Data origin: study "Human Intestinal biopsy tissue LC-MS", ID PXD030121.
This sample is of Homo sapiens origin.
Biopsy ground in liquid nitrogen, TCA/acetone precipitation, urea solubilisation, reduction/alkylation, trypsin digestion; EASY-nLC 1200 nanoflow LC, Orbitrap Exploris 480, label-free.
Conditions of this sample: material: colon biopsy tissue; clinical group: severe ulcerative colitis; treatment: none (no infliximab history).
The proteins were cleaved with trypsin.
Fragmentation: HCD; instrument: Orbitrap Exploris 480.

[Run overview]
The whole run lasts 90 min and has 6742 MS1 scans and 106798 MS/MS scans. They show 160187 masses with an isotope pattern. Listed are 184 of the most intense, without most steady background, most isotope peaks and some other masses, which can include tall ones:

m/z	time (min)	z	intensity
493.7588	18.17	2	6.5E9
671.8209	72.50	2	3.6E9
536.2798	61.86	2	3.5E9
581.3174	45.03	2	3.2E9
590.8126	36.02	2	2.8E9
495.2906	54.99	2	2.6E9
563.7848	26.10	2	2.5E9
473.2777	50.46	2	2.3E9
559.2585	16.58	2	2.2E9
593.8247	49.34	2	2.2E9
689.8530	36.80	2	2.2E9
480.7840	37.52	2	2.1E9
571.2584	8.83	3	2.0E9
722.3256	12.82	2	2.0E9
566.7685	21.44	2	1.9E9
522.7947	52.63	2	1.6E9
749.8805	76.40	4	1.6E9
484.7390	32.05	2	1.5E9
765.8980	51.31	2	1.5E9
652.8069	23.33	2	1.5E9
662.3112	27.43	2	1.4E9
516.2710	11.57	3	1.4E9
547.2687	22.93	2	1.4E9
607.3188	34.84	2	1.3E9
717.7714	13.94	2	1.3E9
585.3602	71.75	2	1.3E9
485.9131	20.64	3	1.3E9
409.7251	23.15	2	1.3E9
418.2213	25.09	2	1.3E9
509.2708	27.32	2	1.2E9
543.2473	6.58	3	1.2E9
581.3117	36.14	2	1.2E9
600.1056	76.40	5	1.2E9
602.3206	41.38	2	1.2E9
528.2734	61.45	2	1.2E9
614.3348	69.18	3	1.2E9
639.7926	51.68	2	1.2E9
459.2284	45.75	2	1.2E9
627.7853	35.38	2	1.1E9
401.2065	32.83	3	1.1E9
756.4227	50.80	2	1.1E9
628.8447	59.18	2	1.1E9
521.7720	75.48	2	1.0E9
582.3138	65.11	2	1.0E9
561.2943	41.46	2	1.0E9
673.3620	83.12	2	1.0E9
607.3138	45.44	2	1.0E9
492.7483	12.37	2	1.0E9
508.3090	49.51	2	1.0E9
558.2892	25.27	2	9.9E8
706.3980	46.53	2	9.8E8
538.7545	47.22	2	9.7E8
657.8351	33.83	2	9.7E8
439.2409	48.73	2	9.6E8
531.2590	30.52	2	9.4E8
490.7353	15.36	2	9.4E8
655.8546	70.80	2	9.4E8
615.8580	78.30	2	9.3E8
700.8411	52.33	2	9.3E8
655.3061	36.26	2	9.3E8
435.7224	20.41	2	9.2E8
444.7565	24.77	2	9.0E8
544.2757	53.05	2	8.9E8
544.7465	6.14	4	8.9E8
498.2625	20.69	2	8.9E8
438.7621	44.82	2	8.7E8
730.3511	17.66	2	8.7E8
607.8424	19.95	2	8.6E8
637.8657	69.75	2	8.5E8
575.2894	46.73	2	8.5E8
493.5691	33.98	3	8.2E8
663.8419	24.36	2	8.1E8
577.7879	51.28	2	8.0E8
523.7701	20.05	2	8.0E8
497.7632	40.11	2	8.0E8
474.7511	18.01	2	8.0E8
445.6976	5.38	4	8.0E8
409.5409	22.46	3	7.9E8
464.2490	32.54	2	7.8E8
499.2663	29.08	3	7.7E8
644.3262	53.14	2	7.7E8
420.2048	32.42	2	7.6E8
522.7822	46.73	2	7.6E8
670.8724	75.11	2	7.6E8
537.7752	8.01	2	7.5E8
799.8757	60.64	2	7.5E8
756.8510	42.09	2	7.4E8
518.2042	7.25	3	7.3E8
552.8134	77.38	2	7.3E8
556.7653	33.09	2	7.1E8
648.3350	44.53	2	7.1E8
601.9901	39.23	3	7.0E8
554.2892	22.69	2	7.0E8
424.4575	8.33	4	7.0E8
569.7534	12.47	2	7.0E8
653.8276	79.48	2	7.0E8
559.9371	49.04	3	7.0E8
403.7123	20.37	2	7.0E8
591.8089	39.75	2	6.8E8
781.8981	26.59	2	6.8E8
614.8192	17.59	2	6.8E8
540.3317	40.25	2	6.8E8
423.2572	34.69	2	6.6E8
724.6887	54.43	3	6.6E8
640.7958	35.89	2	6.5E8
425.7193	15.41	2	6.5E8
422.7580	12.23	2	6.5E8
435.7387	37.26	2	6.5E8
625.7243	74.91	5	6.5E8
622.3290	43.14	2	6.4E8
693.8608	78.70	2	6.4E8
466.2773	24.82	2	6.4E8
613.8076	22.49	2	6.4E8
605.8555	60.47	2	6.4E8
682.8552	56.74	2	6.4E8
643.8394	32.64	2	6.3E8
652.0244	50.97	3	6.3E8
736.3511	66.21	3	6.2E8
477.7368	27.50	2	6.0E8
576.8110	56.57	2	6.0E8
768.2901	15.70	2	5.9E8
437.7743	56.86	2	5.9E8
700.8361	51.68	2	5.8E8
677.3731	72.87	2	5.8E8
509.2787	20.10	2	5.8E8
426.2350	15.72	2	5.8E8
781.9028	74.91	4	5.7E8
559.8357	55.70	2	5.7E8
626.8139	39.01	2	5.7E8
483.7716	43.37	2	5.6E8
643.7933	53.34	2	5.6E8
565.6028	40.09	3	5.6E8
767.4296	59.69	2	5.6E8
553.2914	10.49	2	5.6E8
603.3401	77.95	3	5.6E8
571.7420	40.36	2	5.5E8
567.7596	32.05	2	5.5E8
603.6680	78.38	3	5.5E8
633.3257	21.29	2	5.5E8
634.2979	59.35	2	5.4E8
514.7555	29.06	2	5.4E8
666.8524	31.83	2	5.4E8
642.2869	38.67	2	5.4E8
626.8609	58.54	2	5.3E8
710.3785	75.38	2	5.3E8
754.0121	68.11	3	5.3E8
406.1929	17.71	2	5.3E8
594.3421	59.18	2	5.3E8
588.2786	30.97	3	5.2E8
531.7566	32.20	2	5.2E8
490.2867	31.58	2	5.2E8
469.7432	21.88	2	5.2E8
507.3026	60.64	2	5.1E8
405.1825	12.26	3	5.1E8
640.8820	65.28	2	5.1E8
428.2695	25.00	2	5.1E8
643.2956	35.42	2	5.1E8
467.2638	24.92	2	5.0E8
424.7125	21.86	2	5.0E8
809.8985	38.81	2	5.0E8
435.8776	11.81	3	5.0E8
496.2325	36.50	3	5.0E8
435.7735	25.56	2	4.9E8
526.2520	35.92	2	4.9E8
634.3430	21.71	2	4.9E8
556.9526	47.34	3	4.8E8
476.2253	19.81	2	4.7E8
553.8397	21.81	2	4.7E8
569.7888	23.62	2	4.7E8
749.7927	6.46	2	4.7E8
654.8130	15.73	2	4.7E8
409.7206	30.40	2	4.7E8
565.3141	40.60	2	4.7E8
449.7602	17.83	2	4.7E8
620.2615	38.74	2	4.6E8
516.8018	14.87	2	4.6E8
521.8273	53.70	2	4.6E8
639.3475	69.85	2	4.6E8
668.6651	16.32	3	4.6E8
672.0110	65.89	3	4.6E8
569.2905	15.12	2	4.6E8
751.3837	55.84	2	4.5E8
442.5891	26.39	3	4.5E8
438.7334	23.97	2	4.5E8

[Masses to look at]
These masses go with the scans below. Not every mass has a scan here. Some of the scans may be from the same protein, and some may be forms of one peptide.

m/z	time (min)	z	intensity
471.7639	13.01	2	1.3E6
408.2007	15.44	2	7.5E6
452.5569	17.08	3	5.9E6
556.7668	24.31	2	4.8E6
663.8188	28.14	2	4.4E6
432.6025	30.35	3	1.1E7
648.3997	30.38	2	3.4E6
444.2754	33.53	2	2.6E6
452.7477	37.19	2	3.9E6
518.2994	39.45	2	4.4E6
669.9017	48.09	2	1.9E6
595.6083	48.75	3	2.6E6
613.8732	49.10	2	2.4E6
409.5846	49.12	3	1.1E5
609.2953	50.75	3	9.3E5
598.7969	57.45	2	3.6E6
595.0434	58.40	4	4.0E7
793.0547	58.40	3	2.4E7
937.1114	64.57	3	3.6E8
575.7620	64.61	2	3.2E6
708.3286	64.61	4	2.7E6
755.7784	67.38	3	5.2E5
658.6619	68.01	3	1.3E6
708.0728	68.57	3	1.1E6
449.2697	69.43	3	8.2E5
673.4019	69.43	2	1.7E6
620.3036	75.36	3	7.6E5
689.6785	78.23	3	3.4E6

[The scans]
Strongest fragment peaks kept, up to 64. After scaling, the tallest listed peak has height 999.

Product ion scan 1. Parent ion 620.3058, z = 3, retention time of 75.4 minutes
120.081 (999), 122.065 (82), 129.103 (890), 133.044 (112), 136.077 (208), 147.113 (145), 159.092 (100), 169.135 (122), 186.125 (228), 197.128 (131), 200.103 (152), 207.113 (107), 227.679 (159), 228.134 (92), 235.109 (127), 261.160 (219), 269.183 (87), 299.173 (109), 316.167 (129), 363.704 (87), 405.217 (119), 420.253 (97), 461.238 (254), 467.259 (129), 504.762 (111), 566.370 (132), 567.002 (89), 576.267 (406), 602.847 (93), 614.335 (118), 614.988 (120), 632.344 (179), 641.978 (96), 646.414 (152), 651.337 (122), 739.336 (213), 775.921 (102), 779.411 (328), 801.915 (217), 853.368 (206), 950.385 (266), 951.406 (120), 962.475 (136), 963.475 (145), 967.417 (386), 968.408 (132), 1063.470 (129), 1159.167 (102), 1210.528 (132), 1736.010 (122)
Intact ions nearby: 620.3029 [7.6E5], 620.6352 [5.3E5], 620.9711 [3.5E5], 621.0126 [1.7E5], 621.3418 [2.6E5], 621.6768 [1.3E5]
Peaks accounted for:
y1+ +K: 147.113
y2+ +N: 261.160
y4+ +AE: 461.238
y5+ +D: 576.267
y6+ +Y: 739.336
y7+ +N: 853.368
y8+ +N: 967.417
b2+ +FS: 235.109
b4+ +VA: 405.217
b6+ +QV: 632.344
b7+ +F: 779.411
y1-H2O+: 129.103
y8-NH3+: 950.385
y9-NH3+: 1063.470
y10-NH3+: 1210.528
b3-H2O+: 316.167
b6-H2O+: 614.335
a2+: 207.113
internal AQ: 200.103
internal QV: 228.134
internal VAQ: 299.173
Imm-F: 120.081
Imm-Y: 136.077
Hits:
- FSVAQVFLNNYDAENK - 99%
Protein: Myeloblastin (PRTN3, P24158)

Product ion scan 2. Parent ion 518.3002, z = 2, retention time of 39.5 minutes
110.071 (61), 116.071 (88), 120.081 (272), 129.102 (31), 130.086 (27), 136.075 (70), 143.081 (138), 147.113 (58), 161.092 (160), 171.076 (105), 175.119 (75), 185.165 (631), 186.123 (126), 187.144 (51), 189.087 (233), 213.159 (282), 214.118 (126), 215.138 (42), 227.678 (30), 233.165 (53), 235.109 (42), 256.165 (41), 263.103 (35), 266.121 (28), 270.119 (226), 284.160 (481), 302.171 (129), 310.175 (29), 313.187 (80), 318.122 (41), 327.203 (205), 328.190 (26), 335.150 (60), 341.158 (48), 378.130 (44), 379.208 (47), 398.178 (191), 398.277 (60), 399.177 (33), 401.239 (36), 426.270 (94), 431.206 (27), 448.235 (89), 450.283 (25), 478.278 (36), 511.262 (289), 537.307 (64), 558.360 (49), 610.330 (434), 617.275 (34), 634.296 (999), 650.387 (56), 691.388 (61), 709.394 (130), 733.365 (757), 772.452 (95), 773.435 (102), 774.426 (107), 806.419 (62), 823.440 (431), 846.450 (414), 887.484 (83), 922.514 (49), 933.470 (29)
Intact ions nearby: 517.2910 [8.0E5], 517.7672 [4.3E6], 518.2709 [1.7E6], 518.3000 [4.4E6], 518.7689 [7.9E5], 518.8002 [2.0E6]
Peaks accounted for:
y2+ +HN: 270.119
y3+ +A: 341.158
y4+ +G: 398.178
y5+ +L: 511.262
y6+ +V: 610.330
y7+ +V: 709.394
y8+ +N: 823.440
y9+ +V: 922.514
b2+ +LV: 213.159
b3+ +N: 327.203
b4+ +V: 426.270
y8-NH3+: 806.419
b3-NH3+: 310.175
a2+: 185.165
a4+: 398.277
internal VNV: 313.187
internal LGAH: 379.208
Imm-H: 110.071
Hits:
- LVNVVLGAHN - 99%
Protein: Myeloblastin (PRTN3, P24158)

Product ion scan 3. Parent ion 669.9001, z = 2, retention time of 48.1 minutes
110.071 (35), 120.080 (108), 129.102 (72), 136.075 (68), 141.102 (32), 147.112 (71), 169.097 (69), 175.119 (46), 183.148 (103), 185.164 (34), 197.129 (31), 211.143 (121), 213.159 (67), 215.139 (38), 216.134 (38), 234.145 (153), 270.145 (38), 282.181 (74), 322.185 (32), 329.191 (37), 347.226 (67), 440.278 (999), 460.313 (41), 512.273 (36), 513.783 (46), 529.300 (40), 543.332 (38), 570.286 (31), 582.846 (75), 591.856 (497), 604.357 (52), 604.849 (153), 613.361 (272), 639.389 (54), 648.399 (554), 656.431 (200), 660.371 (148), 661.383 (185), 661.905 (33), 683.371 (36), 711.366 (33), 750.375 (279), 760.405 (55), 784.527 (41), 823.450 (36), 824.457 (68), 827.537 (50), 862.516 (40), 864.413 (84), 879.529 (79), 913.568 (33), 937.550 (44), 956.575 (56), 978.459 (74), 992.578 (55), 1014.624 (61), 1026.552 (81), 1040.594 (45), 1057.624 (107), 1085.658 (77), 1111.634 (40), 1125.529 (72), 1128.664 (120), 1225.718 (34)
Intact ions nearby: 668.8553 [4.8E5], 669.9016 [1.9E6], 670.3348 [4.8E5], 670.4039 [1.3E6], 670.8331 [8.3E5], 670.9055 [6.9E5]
Peaks accounted for:
y1+ +K: 147.112
y2+ +S: 234.145
y3+ +L: 347.226
y4+ +L: 460.313
y6+ +PV: 656.431
y7+ +K[+43.0058]: 827.537
y8+ +E: 956.575
y9+ +T: 1057.624
y10+ +A: 1128.664
y11+ +P: 1225.718
y11++: 613.361
b2+ +LP: 211.143
b3+ +A: 282.181
b5+ +TE: 512.273
b6+ +K[+43.0058]: 683.371
b9+ +PVL: 992.578
y1-H2O+: 129.102
y2-H2O+: 216.134
y9-NH3+: 1040.594
y10-NH3+: 1111.634
y11-H2O++: 604.357
y11-NH3++: 604.849
a2+: 183.148
precursor-NH3++: 661.383
internal PAT: 270.145
internal PATEK[+43.0058]: 570.286
Hits:
- LPATEK[+43.0058]PVLLSK - 90%
Protein: Hypoxia up-regulated protein 1 (HYOU1, Q9Y4L1)

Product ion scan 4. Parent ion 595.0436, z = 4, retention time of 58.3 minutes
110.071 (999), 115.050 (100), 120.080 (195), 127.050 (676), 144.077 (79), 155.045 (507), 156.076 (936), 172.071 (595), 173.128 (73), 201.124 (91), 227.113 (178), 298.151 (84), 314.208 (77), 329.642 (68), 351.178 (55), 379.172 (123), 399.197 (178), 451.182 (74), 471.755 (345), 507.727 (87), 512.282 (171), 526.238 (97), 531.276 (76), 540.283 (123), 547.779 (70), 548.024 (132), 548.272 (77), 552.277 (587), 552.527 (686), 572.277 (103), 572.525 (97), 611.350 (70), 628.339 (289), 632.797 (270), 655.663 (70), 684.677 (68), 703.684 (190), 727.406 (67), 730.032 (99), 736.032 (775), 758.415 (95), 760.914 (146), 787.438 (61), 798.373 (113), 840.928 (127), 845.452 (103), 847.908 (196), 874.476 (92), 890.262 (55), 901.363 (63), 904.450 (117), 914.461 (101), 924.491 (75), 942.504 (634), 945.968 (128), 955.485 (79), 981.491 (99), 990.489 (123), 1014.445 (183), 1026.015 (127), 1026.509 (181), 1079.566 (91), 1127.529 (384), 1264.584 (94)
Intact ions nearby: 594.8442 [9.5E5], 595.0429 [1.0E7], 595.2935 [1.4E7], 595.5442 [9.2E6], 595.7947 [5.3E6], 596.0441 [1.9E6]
Peaks accounted for:
y1+ +H: 156.076
y2+ +A: 227.113
y3+ +A: 298.151
y4+ +T: 399.197
y5+ +L: 512.282
y6+ +V: 611.350
y7+ +F: 758.415
y8+ +S: 845.452
y9+ +P: 942.504
y9++: 471.755
y10+ +H: 1079.566
y10++: 540.283
y15++: 760.914
y16++ +C[+57.0215]: 840.928
y17++ +F: 914.461
y18+++ +H: 655.663
y19++ +S: 1026.509
y19+++: 684.677
y20+++ +G: 703.684
y21+++ +P: 736.032
y21++++: 552.277
b2+ +GN: 172.071
y9-H2O+: 924.491
y10-H2O++: 531.276
b2-NH3+: 155.045
a2+: 144.077
internal GG: 115.050
internal VLT: 314.208
internal PGSH: 379.172
internal PGSHF: 526.238
Imm-H: 110.071
Imm-F: 120.080
y21++++ 13C: 552.527
Hits:
- GNPGSHFC[+57.0215]GGTLIHPSFVLTAAH - 99%
Protein: Myeloblastin (PRTN3, P24158)

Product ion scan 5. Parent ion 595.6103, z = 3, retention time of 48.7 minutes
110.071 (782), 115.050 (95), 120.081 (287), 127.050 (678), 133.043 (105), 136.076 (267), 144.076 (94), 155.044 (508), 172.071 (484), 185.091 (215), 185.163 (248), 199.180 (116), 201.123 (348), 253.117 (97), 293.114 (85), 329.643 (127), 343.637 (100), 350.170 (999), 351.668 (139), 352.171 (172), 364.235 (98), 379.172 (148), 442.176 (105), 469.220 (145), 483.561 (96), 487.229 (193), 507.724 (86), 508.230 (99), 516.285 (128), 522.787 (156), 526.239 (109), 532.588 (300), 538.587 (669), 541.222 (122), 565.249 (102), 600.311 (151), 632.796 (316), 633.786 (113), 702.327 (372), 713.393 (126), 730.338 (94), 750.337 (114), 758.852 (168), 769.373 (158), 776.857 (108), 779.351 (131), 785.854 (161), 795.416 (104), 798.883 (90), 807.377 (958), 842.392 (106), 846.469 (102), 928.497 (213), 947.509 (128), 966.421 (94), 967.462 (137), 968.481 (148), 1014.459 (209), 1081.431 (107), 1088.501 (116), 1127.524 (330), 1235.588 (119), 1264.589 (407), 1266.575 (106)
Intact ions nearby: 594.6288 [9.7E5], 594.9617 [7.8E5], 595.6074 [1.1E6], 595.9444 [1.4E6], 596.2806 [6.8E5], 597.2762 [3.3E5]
Compared with scan 4, this peptide measures about 592.34 Da lighter. Shared peaks include scan 4's b2+. Shifted by that mass, divided by the ion's charge: that scan's y8+ to 253.117 (y2+ here), y9+ to 350.170 (y3+ here), y10+ to 487.229 (y4+ here), y19++ to 730.338 (y13++ here), y21+++ to 538.587 (y15+++ here).
Peaks accounted for:
y2+ +SF: 253.117
y3+ +P: 350.170
y4+ +H: 487.229
y5+ +I: 600.311
y6+ +L: 713.393
y11+: 1235.588
y13++ +SH: 730.338
y14++ +G: 758.852
y15++ +P: 807.377
y15+++: 538.587
b2+ +GN: 172.071
y4-H2O+: 469.220
b2-NH3+: 155.044
a2+: 144.076
internal LIH: 364.235
internal PGSH: 379.172
internal PGSHF: 526.239
Imm-H: 110.071
Imm-F: 120.081
Imm-C(cam): 133.043
Hits:
- GNPGSHFC[+57.0215]GGTLIHPSF - 99%
Protein: Myeloblastin (PRTN3, P24158)

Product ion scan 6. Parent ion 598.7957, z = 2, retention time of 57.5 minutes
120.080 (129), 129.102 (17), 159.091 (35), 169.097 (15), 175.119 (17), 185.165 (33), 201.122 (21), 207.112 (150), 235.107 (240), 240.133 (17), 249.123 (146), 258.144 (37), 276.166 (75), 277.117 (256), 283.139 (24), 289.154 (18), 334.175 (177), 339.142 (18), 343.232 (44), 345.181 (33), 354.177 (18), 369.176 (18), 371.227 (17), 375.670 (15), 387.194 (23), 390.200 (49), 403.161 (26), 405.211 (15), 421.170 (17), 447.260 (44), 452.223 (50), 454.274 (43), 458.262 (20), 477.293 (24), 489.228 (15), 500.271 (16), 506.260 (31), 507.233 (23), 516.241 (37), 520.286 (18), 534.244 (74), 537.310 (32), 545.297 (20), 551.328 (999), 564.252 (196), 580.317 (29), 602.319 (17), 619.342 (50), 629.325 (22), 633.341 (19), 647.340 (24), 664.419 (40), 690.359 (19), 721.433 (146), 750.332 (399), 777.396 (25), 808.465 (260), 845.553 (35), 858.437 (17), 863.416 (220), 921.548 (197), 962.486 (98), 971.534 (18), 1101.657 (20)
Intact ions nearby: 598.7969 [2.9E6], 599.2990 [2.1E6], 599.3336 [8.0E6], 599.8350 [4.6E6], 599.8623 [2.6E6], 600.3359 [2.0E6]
Peaks accounted for:
y1+ +R: 175.119
y2+ +T: 276.166
y4+ +C[+57.0215]A: 507.233
y5+ +G: 564.252
y6+ +W: 750.332
y6++: 375.670
y7+ +I: 863.416
y8+ +V: 962.486
b2+ +SF: 235.107
b3+ +V: 334.175
b4+ +I: 447.260
b5+ +W: 633.341
b6+ +G: 690.359
y4-H2O+: 489.228
a2+: 207.112
Imm-F: 120.080
Imm-W: 159.091
Hits:
- SFVIWGC[+57.0215]ATR - 99%
Protein: Myeloblastin (PRTN3, P24158)

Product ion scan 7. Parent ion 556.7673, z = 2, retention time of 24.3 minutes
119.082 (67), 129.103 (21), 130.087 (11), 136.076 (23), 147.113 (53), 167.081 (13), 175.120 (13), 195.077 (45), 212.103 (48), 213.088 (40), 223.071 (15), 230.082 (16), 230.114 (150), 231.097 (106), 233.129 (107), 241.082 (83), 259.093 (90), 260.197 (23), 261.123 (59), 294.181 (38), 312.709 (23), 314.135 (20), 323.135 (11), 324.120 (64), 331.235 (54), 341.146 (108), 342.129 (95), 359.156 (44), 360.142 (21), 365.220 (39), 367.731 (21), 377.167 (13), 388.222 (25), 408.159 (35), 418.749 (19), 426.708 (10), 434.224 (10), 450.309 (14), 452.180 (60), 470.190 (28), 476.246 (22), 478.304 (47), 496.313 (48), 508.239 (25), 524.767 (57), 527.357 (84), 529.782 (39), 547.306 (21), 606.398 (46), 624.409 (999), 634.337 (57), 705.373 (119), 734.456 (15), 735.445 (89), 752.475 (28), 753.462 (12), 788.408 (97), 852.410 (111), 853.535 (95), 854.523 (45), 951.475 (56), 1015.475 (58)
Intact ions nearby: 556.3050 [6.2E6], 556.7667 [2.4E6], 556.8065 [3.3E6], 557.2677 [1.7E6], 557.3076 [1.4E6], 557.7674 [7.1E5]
Peaks accounted for:
y1+ +R: 175.120
y3+ +QM: 434.224
y4+ +L: 547.306
y5+ +S: 634.337
y6+ +A: 705.373
y7+ +M[+15.9949]: 852.410
y7++: 426.708
y8+ +Y: 1015.475
y8++: 508.239
b2+ +PY: 261.123
b3+ +M[+15.9949]: 408.159
y7-CH4SO+: 788.408
y8-CH4SO+: 951.475
a2+: 233.129
precursor-CH4SO++: 524.767
Imm-Y: 136.076
Hits:
- PYM[+15.9949]ASLQMR - 99%
Protein: Myeloblastin (PRTN3, P24158)

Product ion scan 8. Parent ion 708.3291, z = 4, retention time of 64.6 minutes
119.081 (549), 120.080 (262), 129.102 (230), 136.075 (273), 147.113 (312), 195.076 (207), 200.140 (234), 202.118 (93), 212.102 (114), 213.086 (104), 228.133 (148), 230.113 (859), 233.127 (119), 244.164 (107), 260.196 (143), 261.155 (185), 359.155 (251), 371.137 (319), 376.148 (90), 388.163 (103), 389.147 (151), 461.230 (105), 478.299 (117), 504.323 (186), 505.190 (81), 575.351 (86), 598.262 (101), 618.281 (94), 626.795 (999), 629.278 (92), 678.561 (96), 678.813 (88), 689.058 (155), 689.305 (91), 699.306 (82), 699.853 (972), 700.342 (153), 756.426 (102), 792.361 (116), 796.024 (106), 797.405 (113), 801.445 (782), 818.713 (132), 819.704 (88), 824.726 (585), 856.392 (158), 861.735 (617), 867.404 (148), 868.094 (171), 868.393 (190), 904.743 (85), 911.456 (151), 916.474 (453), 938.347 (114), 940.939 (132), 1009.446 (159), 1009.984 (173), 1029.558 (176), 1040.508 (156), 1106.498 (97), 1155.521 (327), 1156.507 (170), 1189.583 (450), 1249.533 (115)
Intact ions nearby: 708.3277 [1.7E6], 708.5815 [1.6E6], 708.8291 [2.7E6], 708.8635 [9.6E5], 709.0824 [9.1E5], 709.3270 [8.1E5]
Peaks accounted for:
y1+ +K: 147.113
y2+ +N: 261.155
y4+ +AE: 461.230
y10+: 1249.533
y15++: 867.404
y16++ +F: 940.939
y20+++: 792.361
y21+++ +P: 824.726
b2+ +TQ: 230.113
b3+ +E: 359.155
y1-H2O+: 129.102
b2-H2O+: 212.102
b2-NH3+: 213.086
b15-NH3++: 856.392
a2+: 202.118
Imm-F: 120.080
Imm-Y: 136.075
Hits:
- TQEPTQQHFSVAQVFLNNYDAENK + a sodium ion in place of a proton (+21.982 Da) (site open) - 40%
Protein: Myeloblastin (PRTN3, P24158), if the peptide is right

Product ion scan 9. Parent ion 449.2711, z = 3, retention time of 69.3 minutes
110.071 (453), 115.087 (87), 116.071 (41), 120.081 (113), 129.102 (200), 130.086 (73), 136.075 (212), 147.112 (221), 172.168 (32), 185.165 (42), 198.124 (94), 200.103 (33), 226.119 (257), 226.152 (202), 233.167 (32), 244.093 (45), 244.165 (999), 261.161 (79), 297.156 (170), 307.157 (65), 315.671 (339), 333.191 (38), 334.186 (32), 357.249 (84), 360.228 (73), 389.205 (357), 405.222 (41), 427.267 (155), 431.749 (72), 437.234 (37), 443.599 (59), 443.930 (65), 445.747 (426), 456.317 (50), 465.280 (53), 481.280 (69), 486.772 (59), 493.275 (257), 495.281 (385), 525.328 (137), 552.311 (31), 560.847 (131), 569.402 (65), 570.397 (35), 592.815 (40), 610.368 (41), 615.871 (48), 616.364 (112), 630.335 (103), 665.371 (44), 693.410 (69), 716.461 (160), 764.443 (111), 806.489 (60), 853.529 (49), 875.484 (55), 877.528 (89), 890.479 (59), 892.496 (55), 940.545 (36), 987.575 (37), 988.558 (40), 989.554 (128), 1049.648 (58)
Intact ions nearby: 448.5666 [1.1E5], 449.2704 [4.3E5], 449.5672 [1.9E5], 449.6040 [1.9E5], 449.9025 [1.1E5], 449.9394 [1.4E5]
Peaks accounted for:
y1+ +K: 147.112
y2+ +P: 244.165
y3+ +I: 357.249
y4+ +V: 456.317
y5+ +L: 569.402
y7+ +HF: 853.529
y7++: 427.267
y9+ +PV: 1049.648
y9++: 525.328
y10++ +A: 560.847
b2+ +PQ: 226.119
b3+ +A: 297.156
b5+ +PV: 493.275
b6+ +H: 630.335
b6++: 315.671
b7++ +F: 389.205
b8+ +L: 890.479
b8++: 445.747
b9+ +V: 989.554
b9++: 495.281
y1-H2O+: 129.102
y1-NH3+: 130.086
y11-NH3++: 616.364
b6-NH3++: 307.157
b8-NH3++: 437.234
b9-NH3++: 486.772
a2+: 198.124
a5+: 465.280
precursor-NH3+++: 443.599
internal QA: 200.103
internal FL: 261.161
internal PVH: 334.186
internal FLV: 360.228
internal APVH: 405.222
internal PVHFLV: 693.410
Imm-H: 110.071
Imm-F: 120.081
precursor-NH3+++ 13C: 443.930
Hits:
- PQAPVHFLVIPK - 99%
Protein: Adenosine 5'-monophosphoramidase HINT2 (HINT2, Q9BX68)

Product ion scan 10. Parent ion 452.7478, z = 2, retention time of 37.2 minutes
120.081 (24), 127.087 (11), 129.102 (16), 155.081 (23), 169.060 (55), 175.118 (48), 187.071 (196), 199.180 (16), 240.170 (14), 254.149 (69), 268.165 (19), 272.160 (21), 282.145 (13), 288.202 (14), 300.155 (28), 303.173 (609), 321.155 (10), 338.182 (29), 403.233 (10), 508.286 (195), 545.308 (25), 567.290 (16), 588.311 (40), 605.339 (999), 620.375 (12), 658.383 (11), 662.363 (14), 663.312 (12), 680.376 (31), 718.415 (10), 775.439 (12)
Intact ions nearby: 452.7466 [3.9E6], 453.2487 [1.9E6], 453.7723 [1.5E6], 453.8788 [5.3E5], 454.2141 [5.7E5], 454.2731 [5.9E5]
Peaks accounted for:
y1+ +R: 175.118
y2+ +Y: 338.182
y4+ +GL: 508.286
y5+ +P: 605.339
y5++: 303.173
y6+ +I: 718.415
y7+ +G: 775.439
b2+ +EG: 187.071
b3+ +I: 300.155
y2-NH3+: 321.155
y5-NH3+: 588.311
b2-H2O+: 169.060
b3-H2O+: 282.145
a3+: 272.160
internal PG-CO: 127.087
internal PG: 155.081
internal GIP: 268.165
Hits:
- EGIPGLYR - 99%
Protein: Mitochondrial adenyl nucleotide antiporter SLC25A24 (SLC25A24, Q6NUK1)

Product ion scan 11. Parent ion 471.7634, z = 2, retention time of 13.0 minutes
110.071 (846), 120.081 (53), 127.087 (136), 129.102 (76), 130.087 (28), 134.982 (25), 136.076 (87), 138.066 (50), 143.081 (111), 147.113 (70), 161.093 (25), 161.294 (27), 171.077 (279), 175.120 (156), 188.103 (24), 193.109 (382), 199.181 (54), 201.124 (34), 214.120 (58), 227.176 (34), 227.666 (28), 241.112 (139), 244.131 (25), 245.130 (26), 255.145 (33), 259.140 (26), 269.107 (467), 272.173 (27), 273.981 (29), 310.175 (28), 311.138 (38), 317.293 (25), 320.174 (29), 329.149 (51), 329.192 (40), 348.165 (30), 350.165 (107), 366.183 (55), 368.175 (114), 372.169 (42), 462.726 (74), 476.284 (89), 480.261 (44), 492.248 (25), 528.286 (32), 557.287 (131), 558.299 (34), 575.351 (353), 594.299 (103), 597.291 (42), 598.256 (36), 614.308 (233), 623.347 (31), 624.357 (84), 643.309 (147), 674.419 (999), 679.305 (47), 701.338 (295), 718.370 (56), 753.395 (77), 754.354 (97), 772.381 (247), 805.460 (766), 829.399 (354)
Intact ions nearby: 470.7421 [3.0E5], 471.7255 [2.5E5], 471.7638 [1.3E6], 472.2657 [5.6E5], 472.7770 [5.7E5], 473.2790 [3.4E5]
Peaks accounted for:
y1+ +R: 175.120
y4+ +TVT: 476.284
y5+ +V: 575.351
y6+ +V: 674.419
y7+ +M: 805.460
b2+ +HM: 269.107
b3+ +V: 368.175
y2-NH3+: 259.140
b3-H2O+: 350.165
a2+: 241.112
internal VT: 201.124
Imm-H: 110.071
Hits:
- HMVVTVTR - 99%
Protein: Chemerin-like receptor 1 (CMKLR1, Q99788)

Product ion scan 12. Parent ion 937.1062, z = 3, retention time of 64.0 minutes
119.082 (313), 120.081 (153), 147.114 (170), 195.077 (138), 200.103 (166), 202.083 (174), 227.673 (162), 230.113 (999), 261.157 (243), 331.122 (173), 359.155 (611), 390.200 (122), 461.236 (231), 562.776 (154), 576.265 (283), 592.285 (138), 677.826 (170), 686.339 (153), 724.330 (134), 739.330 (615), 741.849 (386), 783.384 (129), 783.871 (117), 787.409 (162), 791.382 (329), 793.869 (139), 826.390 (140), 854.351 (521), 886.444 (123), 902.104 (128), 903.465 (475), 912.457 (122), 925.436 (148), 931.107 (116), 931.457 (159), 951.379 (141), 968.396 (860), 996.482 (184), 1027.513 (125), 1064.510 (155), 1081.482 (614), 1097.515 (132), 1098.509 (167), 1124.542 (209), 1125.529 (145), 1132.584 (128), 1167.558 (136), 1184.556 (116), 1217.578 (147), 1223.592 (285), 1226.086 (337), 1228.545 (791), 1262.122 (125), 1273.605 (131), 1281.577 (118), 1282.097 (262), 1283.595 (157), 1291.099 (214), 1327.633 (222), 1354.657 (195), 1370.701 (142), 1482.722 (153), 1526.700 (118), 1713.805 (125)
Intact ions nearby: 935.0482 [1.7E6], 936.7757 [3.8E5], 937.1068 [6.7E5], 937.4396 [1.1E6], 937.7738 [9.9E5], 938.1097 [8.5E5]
Compared with scan 1, this peptide measures about 950.40 Da heavier. Recurring here: that scan's y1+, y2+, y4+, y5+ and y6+.
Peaks accounted for:
y1+ +K: 147.114
y2+ +N: 261.157
y3+ +E: 390.200
y4+ +A: 461.236
y5+ +D: 576.265
y6+ +Y: 739.330
y7+ +N[+0.9840]: 854.351
y8+ +N: 968.396
y9+ +L: 1081.482
y10+ +F: 1228.545
y11+ +V: 1327.633
y13+ +AQ: 1526.700
y21++: 1226.086
b2+ +TQ: 230.113
b3+ +E: 359.155
b9+: 1097.515
b10+ +S: 1184.556
b11+ +V: 1283.595
b12+ +A: 1354.657
b12++: 677.826
b13+ +Q: 1482.722
b13++: 741.849
b14++ +V: 791.382
y8-NH3+: 951.379
y21-NH3++: 1217.578
y22-H2O++: 1281.577
y22-NH3++: 1282.097
b16-H2O++: 912.457
precursor-H2O+++: 931.107
internal AQ: 200.103
internal PTQQH: 592.285
Imm-F: 120.081
Hits:
- TQEPTQQHFSVAQVFLNN[+0.9840]YDAENK - 98%
Protein: Myeloblastin (PRTN3, P24158)

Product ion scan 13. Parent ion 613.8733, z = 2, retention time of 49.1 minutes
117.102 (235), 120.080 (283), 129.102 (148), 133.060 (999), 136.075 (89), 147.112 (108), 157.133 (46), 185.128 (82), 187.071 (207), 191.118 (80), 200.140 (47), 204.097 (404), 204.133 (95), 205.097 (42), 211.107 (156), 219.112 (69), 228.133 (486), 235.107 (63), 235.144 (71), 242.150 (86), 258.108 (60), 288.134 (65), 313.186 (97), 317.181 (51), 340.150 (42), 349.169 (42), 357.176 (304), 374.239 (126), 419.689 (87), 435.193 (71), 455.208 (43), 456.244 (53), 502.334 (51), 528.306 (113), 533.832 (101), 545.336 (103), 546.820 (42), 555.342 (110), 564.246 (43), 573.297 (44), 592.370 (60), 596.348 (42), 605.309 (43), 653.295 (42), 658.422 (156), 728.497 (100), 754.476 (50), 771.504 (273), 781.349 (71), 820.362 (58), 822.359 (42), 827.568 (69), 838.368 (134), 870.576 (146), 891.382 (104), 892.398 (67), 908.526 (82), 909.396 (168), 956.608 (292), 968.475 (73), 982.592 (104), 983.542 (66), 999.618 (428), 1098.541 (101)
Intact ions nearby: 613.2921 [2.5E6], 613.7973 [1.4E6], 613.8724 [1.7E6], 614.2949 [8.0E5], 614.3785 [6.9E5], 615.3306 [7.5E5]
Peaks accounted for:
y1+ +K: 147.112
y2+ +G: 204.133
y4+ +AV: 374.239
y5+ +K[+43.0058]: 545.336
y6+ +L: 658.422
y7+ +L: 771.504
y8+ +V: 870.576
y9+ +E: 999.618
b2+ +VQ: 228.133
b3+ +E: 357.176
b4+ +V: 456.244
y1-H2O+: 129.102
y7-NH3+: 754.476
y9-NH3+: 982.592
b2-NH3+: 211.107
b3-NH3+: 340.150
a2+: 200.140
Hits:
- VQEVLLK[+43.0058]AVGK - 90%
Protein: Hypoxia up-regulated protein 1 (HYOU1, Q9Y4L1)

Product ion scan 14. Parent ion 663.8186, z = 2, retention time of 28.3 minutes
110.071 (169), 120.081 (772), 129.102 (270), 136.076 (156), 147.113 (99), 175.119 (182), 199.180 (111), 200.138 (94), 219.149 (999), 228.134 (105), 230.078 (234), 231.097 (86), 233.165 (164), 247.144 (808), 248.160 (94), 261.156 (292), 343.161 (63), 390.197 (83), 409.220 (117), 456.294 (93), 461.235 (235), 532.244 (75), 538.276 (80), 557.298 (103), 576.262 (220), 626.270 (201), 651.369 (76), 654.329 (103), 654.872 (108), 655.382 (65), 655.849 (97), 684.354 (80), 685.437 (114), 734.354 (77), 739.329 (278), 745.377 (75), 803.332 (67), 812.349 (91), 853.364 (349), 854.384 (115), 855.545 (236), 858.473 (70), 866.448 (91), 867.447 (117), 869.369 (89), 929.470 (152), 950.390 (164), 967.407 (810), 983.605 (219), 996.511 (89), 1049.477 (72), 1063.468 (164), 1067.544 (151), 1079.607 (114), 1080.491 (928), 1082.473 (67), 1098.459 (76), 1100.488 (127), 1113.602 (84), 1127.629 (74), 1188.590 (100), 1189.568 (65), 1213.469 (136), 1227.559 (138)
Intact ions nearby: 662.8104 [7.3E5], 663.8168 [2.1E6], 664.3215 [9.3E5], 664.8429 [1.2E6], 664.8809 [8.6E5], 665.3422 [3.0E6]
Compared with scan 1, the neutral mass is about 532.27 Da lighter. Shared peaks include that scan's y1+, y2+, y4+, y5+, y6+, y7+ and y8+. Moved by the same mass: scan 1's b7+ to 247.144 (b2+ here).
Peaks accounted for:
y1+ +K: 147.113
y2+ +N: 261.156
y3+ +E: 390.197
y4+ +A: 461.235
y5+ +D: 576.262
y6+ +Y: 739.329
y7+ +N: 853.364
y8+ +N: 967.407
y9+ +L: 1080.491
y10+ +F: 1227.559
b2+ +VF: 247.144
y1-H2O+: 129.102
y8-NH3+: 950.390
y9-NH3+: 1063.468
y9-NH3++: 532.244
b6-NH3+: 734.354
a2+: 219.149
internal LN-CO: 200.138
internal LN: 228.134
Imm-F: 120.081
Imm-Y: 136.076
Hits:
- VFLNNYDAENK - 99%
Protein: Myeloblastin (PRTN3, P24158)

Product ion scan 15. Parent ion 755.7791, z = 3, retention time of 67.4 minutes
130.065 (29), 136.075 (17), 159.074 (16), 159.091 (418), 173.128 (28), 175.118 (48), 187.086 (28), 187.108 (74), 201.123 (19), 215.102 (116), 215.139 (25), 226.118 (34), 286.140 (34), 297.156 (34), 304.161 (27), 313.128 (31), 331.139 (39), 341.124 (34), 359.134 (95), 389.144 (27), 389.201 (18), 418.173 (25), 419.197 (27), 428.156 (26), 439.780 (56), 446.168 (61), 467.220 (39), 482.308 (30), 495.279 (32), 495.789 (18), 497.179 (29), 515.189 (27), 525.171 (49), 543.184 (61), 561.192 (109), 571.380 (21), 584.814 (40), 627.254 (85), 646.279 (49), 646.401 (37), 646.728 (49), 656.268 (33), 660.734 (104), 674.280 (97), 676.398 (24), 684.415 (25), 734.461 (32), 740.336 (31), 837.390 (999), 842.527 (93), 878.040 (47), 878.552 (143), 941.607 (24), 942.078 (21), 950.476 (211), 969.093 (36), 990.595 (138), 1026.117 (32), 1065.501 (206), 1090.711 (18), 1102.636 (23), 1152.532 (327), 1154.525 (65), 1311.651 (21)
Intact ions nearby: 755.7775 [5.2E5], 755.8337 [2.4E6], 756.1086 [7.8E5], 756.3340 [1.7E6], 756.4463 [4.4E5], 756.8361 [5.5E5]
Peaks accounted for:
y1+ +R: 175.118
y4+ +PIP: 482.308
y7+ +PK[+43.0058]K: 878.552
y7++: 439.780
y9+ +VI: 1090.711
y14++: 842.527
y15++ +A: 878.040
y16++ +Q: 942.078
y17++ +P: 990.595
y17+++: 660.734
y18++ +A: 1026.117
y18+++: 684.415
b2+ +DV: 215.102
b3+ +A: 286.140
a2+: 187.108
Hits:
- DVAPQAPVHFLVIPK[+43.0058]KPIPR - 20%
- DVAPQAPVHFLVIPKK[+43.0058]PIPR - 15%
Positional isomers that this scan does not fully resolve.
Protein: Adenosine 5'-monophosphoramidase HINT2 (HINT2, Q9BX68), if the peptide is right

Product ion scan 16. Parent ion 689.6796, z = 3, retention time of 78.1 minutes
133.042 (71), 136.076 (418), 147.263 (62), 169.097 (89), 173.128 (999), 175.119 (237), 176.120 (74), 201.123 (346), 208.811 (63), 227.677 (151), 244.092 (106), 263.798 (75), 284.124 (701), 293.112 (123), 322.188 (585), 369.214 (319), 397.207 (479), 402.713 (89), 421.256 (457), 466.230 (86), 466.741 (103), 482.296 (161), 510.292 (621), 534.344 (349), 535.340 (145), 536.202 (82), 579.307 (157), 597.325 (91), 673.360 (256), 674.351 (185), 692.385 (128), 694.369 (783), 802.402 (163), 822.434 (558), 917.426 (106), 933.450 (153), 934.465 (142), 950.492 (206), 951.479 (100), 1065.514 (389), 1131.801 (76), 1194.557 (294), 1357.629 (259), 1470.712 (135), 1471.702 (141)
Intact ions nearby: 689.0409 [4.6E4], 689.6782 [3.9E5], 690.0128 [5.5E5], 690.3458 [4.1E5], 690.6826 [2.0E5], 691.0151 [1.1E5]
Peaks accounted for:
y1+ +R: 175.119
y2+ +F: 322.188
y3+ +V: 421.256
y4+ +L: 534.344
y5+ +C[+57.0215]: 694.369
y6+ +Q: 822.434
y7+ +Q: 950.492
y8+ +D: 1065.514
y9+ +E: 1194.557
y10+ +Y: 1357.629
y11+ +L: 1470.712
b2+ +SL: 201.123
b4+ +PA: 369.214
b6+ +DI: 597.325
y7-NH3+: 933.450
b5-H2O+: 466.230
b6-H2O+: 579.307
a2+: 173.128
internal PA: 169.097
internal DQ: 244.092
internal PAD: 284.124
internal YE: 293.112
internal LPAD: 397.207
internal PADIL: 510.292
internal YEDQ: 536.202
internal PADILY: 673.360
Imm-C(cam): 133.042
Imm-Y: 136.076
Hits:
- SLPADILYEDQQC[+57.0215]LVFR - 99%
Protein: Adenosine 5'-monophosphoramidase HINT2 (HINT2, Q9BX68)

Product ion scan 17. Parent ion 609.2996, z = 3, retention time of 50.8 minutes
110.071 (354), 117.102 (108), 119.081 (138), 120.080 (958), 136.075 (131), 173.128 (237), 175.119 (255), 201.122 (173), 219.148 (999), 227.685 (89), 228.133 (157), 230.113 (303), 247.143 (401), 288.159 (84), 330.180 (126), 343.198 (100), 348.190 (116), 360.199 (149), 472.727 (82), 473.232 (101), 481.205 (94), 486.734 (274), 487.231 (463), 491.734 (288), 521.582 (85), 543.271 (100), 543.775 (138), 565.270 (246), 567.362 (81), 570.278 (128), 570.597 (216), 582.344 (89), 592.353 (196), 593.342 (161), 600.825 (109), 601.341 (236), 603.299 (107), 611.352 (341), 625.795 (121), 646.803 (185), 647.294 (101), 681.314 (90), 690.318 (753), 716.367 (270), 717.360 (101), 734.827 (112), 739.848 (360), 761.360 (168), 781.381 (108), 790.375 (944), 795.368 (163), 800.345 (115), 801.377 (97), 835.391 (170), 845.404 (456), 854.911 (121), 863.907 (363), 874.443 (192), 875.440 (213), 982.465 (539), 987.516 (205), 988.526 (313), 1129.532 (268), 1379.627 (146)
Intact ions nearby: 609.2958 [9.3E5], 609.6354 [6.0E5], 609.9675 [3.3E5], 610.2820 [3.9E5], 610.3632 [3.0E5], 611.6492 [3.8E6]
Peaks accounted for:
y1+ +R: 175.119
y3+ +GQ: 360.199
y5+ +LQ: 601.341
y6+ +D: 716.367
y7+ +E: 845.404
y8+ +H: 982.465
y8++: 491.734
y9+ +F: 1129.532
y9++: 565.270
y10++ +Y: 646.803
y11+ +S: 1379.627
y11++: 690.318
y12++ +V: 739.848
y13++ +T: 790.375
y14++ +F: 863.907
b2+ +VF: 247.143
b3+ +T: 348.190
y11-H2O++: 681.314
y14-H2O++: 854.911
b3-H2O+: 330.180
a2+: 219.148
precursor-H2O+++: 603.299
internal TV-CO: 173.128
internal TV: 201.122
Imm-H: 110.071
Imm-F: 120.080
Imm-Y: 136.075
Hits:
- VFTVSYFHEDLQGQR - 99%
Protein: NFAT activation molecule 1 (NFAM1, Q8NET5)

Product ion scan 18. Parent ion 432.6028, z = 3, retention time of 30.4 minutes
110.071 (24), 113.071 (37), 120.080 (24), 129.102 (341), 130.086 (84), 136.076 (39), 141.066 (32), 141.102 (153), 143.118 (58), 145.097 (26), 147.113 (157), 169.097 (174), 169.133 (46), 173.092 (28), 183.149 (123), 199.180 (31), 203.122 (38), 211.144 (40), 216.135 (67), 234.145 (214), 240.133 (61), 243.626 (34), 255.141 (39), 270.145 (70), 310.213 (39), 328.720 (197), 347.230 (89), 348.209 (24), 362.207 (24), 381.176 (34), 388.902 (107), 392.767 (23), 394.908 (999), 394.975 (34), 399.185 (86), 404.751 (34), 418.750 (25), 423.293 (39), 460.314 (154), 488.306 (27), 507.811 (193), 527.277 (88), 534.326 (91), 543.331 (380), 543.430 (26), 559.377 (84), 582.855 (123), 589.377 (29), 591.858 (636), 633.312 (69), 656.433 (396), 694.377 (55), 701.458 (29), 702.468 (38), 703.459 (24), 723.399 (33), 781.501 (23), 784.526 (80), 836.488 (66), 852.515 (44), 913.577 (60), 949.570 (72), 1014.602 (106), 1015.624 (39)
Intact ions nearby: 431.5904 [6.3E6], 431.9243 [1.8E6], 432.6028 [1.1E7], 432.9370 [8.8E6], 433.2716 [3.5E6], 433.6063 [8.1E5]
Relative to scan 3, the neutral mass is about 43.00 Da lighter. Shared peaks include scan 3's b2+, y1+, y2+, y3+, y4+ and y6+. Moved by the same mass, divided by the ion's charge: that scan's b9+ to 949.570, y7+ to 784.526, y8+ to 913.577, y11++ to 591.858.
Peaks accounted for:
y1+ +K: 147.113
y2+ +S: 234.145
y3+ +L: 347.230
y4+ +L: 460.314
y5+ +V: 559.377
y6+ +P: 656.433
y6++: 328.720
y7+ +K: 784.526
y7++: 392.767
y8+ +E: 913.577
y9++ +T: 507.811
y10++ +A: 543.331
y11++ +P: 591.858
y11+++: 394.908
b2+ +LP: 211.144
b8+: 836.488
b8++: 418.750
b9+ +L: 949.570
y1-H2O+: 129.102
y1-NH3+: 130.086
y2-H2O+: 216.135
y10-H2O++: 534.326
y11-H2O++: 582.855
a2+: 183.149
internal PA-CO: 141.102
internal AT-CO: 145.097
internal PA: 169.097
internal AT: 173.092
internal PAT: 270.145
internal PVL: 310.213
internal PATE: 399.185
internal PVLL: 423.293
Hits:
- LPATEKPVLLSK - 99%
Protein: Hypoxia up-regulated protein 1 (HYOU1, Q9Y4L1)

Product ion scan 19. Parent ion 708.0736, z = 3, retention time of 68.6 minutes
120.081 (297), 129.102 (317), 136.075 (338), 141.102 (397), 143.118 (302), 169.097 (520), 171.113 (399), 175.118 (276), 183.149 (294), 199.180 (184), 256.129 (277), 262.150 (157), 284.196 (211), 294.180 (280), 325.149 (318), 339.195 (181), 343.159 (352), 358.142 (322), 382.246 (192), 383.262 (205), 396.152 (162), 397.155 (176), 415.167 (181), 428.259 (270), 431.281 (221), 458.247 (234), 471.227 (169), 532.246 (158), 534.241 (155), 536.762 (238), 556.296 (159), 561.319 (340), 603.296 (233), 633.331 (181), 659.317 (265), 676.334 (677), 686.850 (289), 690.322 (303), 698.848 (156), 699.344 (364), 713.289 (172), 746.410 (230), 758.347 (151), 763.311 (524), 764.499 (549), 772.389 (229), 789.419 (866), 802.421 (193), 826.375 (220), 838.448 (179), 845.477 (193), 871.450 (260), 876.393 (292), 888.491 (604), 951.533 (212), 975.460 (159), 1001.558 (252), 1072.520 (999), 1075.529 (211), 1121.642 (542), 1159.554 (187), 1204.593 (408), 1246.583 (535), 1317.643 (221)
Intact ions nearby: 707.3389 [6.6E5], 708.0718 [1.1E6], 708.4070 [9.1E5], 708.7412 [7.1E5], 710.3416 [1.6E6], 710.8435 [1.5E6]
Peaks accounted for:
y1+ +R: 175.118
y2+ +S: 262.150
y5+ +NK[+43.0058]E: 676.334
y6+ +L: 789.419
y7+ +V: 888.491
y8+ +I: 1001.558
b2+ +VA: 171.113
b3+ +I: 284.196
b4+ +V: 383.262
b8+: 764.499
b9++ +P: 431.281
b11+ +ME: 1121.642
b11++: 561.319
y5-NH3+: 659.317
y6-NH3+: 772.389
y7-NH3+: 871.450
a2+: 143.118
internal PME: 358.142
internal VKPG: 382.246
internal PMEI: 471.227
Hits:
- VAIVKPGVPMEIVLNK[+43.0058]ESR - 90%
Protein: Hypoxia up-regulated protein 1 (HYOU1, Q9Y4L1)

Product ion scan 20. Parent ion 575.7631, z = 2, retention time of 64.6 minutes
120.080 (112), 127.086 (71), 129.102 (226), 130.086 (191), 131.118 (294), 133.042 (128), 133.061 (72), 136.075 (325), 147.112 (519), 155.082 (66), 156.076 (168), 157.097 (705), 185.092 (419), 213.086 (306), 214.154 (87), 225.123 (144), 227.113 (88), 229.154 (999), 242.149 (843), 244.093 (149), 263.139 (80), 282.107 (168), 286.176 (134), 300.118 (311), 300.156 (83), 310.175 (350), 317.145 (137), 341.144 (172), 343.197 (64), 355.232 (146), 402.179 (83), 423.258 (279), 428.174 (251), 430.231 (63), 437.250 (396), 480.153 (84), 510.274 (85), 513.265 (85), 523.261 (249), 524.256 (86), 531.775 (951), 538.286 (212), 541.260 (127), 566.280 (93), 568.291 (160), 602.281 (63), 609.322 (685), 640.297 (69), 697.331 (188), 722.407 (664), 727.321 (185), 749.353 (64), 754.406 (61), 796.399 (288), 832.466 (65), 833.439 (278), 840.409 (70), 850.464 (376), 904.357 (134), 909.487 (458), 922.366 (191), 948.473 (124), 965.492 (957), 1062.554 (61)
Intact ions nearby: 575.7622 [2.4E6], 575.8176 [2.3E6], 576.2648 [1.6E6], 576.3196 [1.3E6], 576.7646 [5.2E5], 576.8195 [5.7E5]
Peaks accounted for:
y2+ +PL: 229.154
y3+ +G: 286.176
y4+ +G: 343.197
y5+ +S: 430.231
y7+ +GD: 602.281
y8+ +F: 749.353
b3+ +AGI: 242.149
b4+ +C[+57.0215]: 402.179
b10+: 922.366
b10-H2O+: 904.357
a3+: 214.154
Imm-F: 120.080
Imm-C(cam): 133.042
Hits:
- AGIC[+57.0215]FGDSGGPL - 99%
Protein: Myeloblastin (PRTN3, P24158)

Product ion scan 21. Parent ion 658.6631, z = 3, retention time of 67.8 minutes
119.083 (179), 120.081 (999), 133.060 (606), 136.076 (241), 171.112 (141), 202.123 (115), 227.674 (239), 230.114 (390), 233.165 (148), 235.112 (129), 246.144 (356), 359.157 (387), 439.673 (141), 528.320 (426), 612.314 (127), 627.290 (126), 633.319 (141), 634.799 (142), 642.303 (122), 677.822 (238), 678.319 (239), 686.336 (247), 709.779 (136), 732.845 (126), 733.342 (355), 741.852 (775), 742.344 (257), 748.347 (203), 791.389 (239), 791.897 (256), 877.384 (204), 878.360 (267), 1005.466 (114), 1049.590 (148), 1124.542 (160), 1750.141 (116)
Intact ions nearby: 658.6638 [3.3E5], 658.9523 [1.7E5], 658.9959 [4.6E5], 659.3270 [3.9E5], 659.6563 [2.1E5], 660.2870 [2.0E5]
Relative to scan 12, the neutral mass is about 835.33 Da lighter. The peaks in common include that scan's b2+, b3+, b12++, b13++ and b14++.
Peaks accounted for:
y1+ +N: 133.060
y2+ +L: 246.144
b2+ +TQ: 230.114
b3+ +E: 359.157
b11++: 642.303
b12++ +A: 677.822
b13++ +Q: 741.852
b14++ +V: 791.389
b13-H2O++: 732.845
b13-NH3++: 733.342
internal VA: 171.112
Imm-F: 120.081
b12++ 13C: 678.319
b14++ 13C: 791.897
Hits:
- TQEPTQQHFSVAQVFLN - 99%
Protein: Myeloblastin (PRTN3, P24158)

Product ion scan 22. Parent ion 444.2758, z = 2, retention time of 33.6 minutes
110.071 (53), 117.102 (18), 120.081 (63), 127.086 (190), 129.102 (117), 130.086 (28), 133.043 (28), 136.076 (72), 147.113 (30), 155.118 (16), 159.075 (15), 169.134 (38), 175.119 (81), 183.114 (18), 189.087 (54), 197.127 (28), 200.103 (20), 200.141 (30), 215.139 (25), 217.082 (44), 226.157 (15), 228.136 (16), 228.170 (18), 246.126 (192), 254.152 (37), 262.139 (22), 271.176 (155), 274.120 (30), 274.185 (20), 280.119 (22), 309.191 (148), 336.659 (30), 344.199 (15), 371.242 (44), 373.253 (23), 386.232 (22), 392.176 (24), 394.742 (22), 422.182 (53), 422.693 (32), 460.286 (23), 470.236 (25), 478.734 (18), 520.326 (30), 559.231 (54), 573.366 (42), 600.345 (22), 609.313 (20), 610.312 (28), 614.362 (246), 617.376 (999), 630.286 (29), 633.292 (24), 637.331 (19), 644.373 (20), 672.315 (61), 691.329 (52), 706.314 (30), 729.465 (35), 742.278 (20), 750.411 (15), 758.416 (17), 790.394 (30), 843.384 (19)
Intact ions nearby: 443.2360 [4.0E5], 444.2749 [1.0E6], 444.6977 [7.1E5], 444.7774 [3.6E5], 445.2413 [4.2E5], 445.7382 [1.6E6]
Peaks accounted for:
y1+ +R: 175.119
y2+ +V: 274.185
y3+ +V: 373.253
y4+ +F: 520.326
y5+ +P: 617.376
y5++: 309.191
y6++ +K[+43.0058]: 394.742
b2+ +VK[+43.0058]: 271.176
b5+ +PFV: 614.362
y5-NH3+: 600.345
y6-NH3++: 386.232
b2-NH3+: 254.152
internal PFV: 344.199
Imm-F: 120.081
Hits:
- VK[+43.0058]PFVVR - 85%
Protein: Hypoxia up-regulated protein 1 (HYOU1, Q9Y4L1)

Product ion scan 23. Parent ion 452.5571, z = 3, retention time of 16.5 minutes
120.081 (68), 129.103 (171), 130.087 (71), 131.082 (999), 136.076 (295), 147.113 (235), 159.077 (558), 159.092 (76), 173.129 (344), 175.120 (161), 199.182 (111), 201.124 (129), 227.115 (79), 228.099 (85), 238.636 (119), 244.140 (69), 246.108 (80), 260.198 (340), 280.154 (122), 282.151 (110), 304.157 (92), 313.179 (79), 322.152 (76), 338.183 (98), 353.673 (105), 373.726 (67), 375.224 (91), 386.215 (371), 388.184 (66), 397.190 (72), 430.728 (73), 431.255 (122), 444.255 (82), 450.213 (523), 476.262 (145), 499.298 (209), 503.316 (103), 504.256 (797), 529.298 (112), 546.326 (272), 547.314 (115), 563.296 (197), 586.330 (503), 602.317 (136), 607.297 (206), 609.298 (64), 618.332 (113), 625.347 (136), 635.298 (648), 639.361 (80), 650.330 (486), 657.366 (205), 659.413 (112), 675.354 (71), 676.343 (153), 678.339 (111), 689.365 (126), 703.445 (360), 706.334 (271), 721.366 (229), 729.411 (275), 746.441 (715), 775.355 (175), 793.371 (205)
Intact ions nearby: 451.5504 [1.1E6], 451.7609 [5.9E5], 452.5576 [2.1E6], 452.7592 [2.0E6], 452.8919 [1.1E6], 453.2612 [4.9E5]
Peaks accounted for:
y1+ +R: 175.120
y2+ +M[+15.9949]: 322.152
y3+ +Q: 450.213
y4+ +L: 563.296
y4++: 282.151
y5+ +S: 650.330
y6+ +A: 721.366
b2+ +SR: 244.140
b4+ +PY: 504.256
b5+ +M: 635.298
b6+ +A: 706.334
b6++: 353.673
b7+ +S: 793.371
b7++: 397.190
y3-CH4SO+: 386.215
y4-CH4SO+: 499.298
y5-CH4SO+: 586.330
y6-CH4SO+: 657.366
b2-NH3+: 227.115
b7-H2O+: 775.355
b7-H2O++: 388.184
a4+: 476.262
a6+: 678.339
Imm-Y: 136.076
Hits:
- SRPYMASLQM[+15.9949]R - 99%
Protein: Myeloblastin (PRTN3, P24158)

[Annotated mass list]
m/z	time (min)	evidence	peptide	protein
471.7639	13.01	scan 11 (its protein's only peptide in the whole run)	HMVVTVTR	CMKLR1 (rests on one peptide)
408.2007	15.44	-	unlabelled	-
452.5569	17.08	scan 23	SRPYMASLQM[+15.9949]R	PRTN3
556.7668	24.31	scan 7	PYM[+15.9949]ASLQMR	PRTN3
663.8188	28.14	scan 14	VFLNNYDAENK	PRTN3
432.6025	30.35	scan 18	LPATEKPVLLSK	HYOU1
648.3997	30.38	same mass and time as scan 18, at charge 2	LPATEKPVLLSK	HYOU1
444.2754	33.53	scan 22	VK[+43.0058]PFVVR	HYOU1
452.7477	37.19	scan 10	EGIPGLYR	SLC25A24
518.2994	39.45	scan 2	LVNVVLGAHN	PRTN3
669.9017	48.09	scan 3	LPATEK[+43.0058]PVLLSK	HYOU1
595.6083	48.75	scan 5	GNPGSHFC[+57.0215]GGTLIHPSF	PRTN3
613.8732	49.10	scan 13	VQEVLLK[+43.0058]AVGK	HYOU1
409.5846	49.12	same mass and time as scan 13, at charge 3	VQEVLLK[+43.0058]AVGK	HYOU1
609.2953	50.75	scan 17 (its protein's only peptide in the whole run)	VFTVSYFHEDLQGQR	NFAM1 (rests on one peptide)
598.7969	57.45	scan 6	SFVIWGC[+57.0215]ATR	PRTN3
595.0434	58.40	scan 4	GNPGSHFC[+57.0215]GGTLIHPSFVLTAAH	PRTN3
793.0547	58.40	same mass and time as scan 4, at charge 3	GNPGSHFC[+57.0215]GGTLIHPSFVLTAAH	PRTN3
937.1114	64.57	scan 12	TQEPTQQHFSVAQVFLNN[+0.9840]YDAENK	PRTN3
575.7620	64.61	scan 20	AGIC[+57.0215]FGDSGGPL	PRTN3
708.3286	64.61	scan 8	TQEPTQQHFSVAQVFLNNYDAENK with a sodium ion in place of a proton (+21.982 Da) (unlocalised) (only a guess)	PRTN3, if the peptide is right
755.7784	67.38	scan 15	DVAPQAPVHFLVIPK[+43.0058]KPIPR (only a guess)	HINT2, if the peptide is right
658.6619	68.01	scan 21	TQEPTQQHFSVAQVFLN	PRTN3
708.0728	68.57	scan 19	VAIVKPGVPMEIVLNK[+43.0058]ESR	HYOU1
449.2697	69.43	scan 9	PQAPVHFLVIPK	HINT2
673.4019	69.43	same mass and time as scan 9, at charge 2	PQAPVHFLVIPK	HINT2
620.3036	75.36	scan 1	FSVAQVFLNNYDAENK	PRTN3
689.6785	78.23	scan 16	SLPADILYEDQQC[+57.0215]LVFR	HINT2

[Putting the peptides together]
- Scans 1, 2, 4, 5, 6, 7, 12, 14, 20, 21 and 23: 11 peptides of Myeloblastin (PRTN3, P24158). These scans cover residues 38-71, 80-89, 92-115, 196-207 and 218-227 of its 256 residues. Scan 8 may belong here too.
- Scans 3, 13, 18, 19 and 22: 4 peptides of Hypoxia up-regulated protein 1 (HYOU1, Q9Y4L1). These scans cover residues 47-65, 392-402, 432-438 and 878-889 of its 999 residues.
- Scans 9 and 16: 2 peptides of Adenosine 5'-monophosphoramidase HINT2 (HINT2, Q9BX68). These scans cover residues 63-79 and 83-94 of its 163 residues. Scan 15 may belong here too.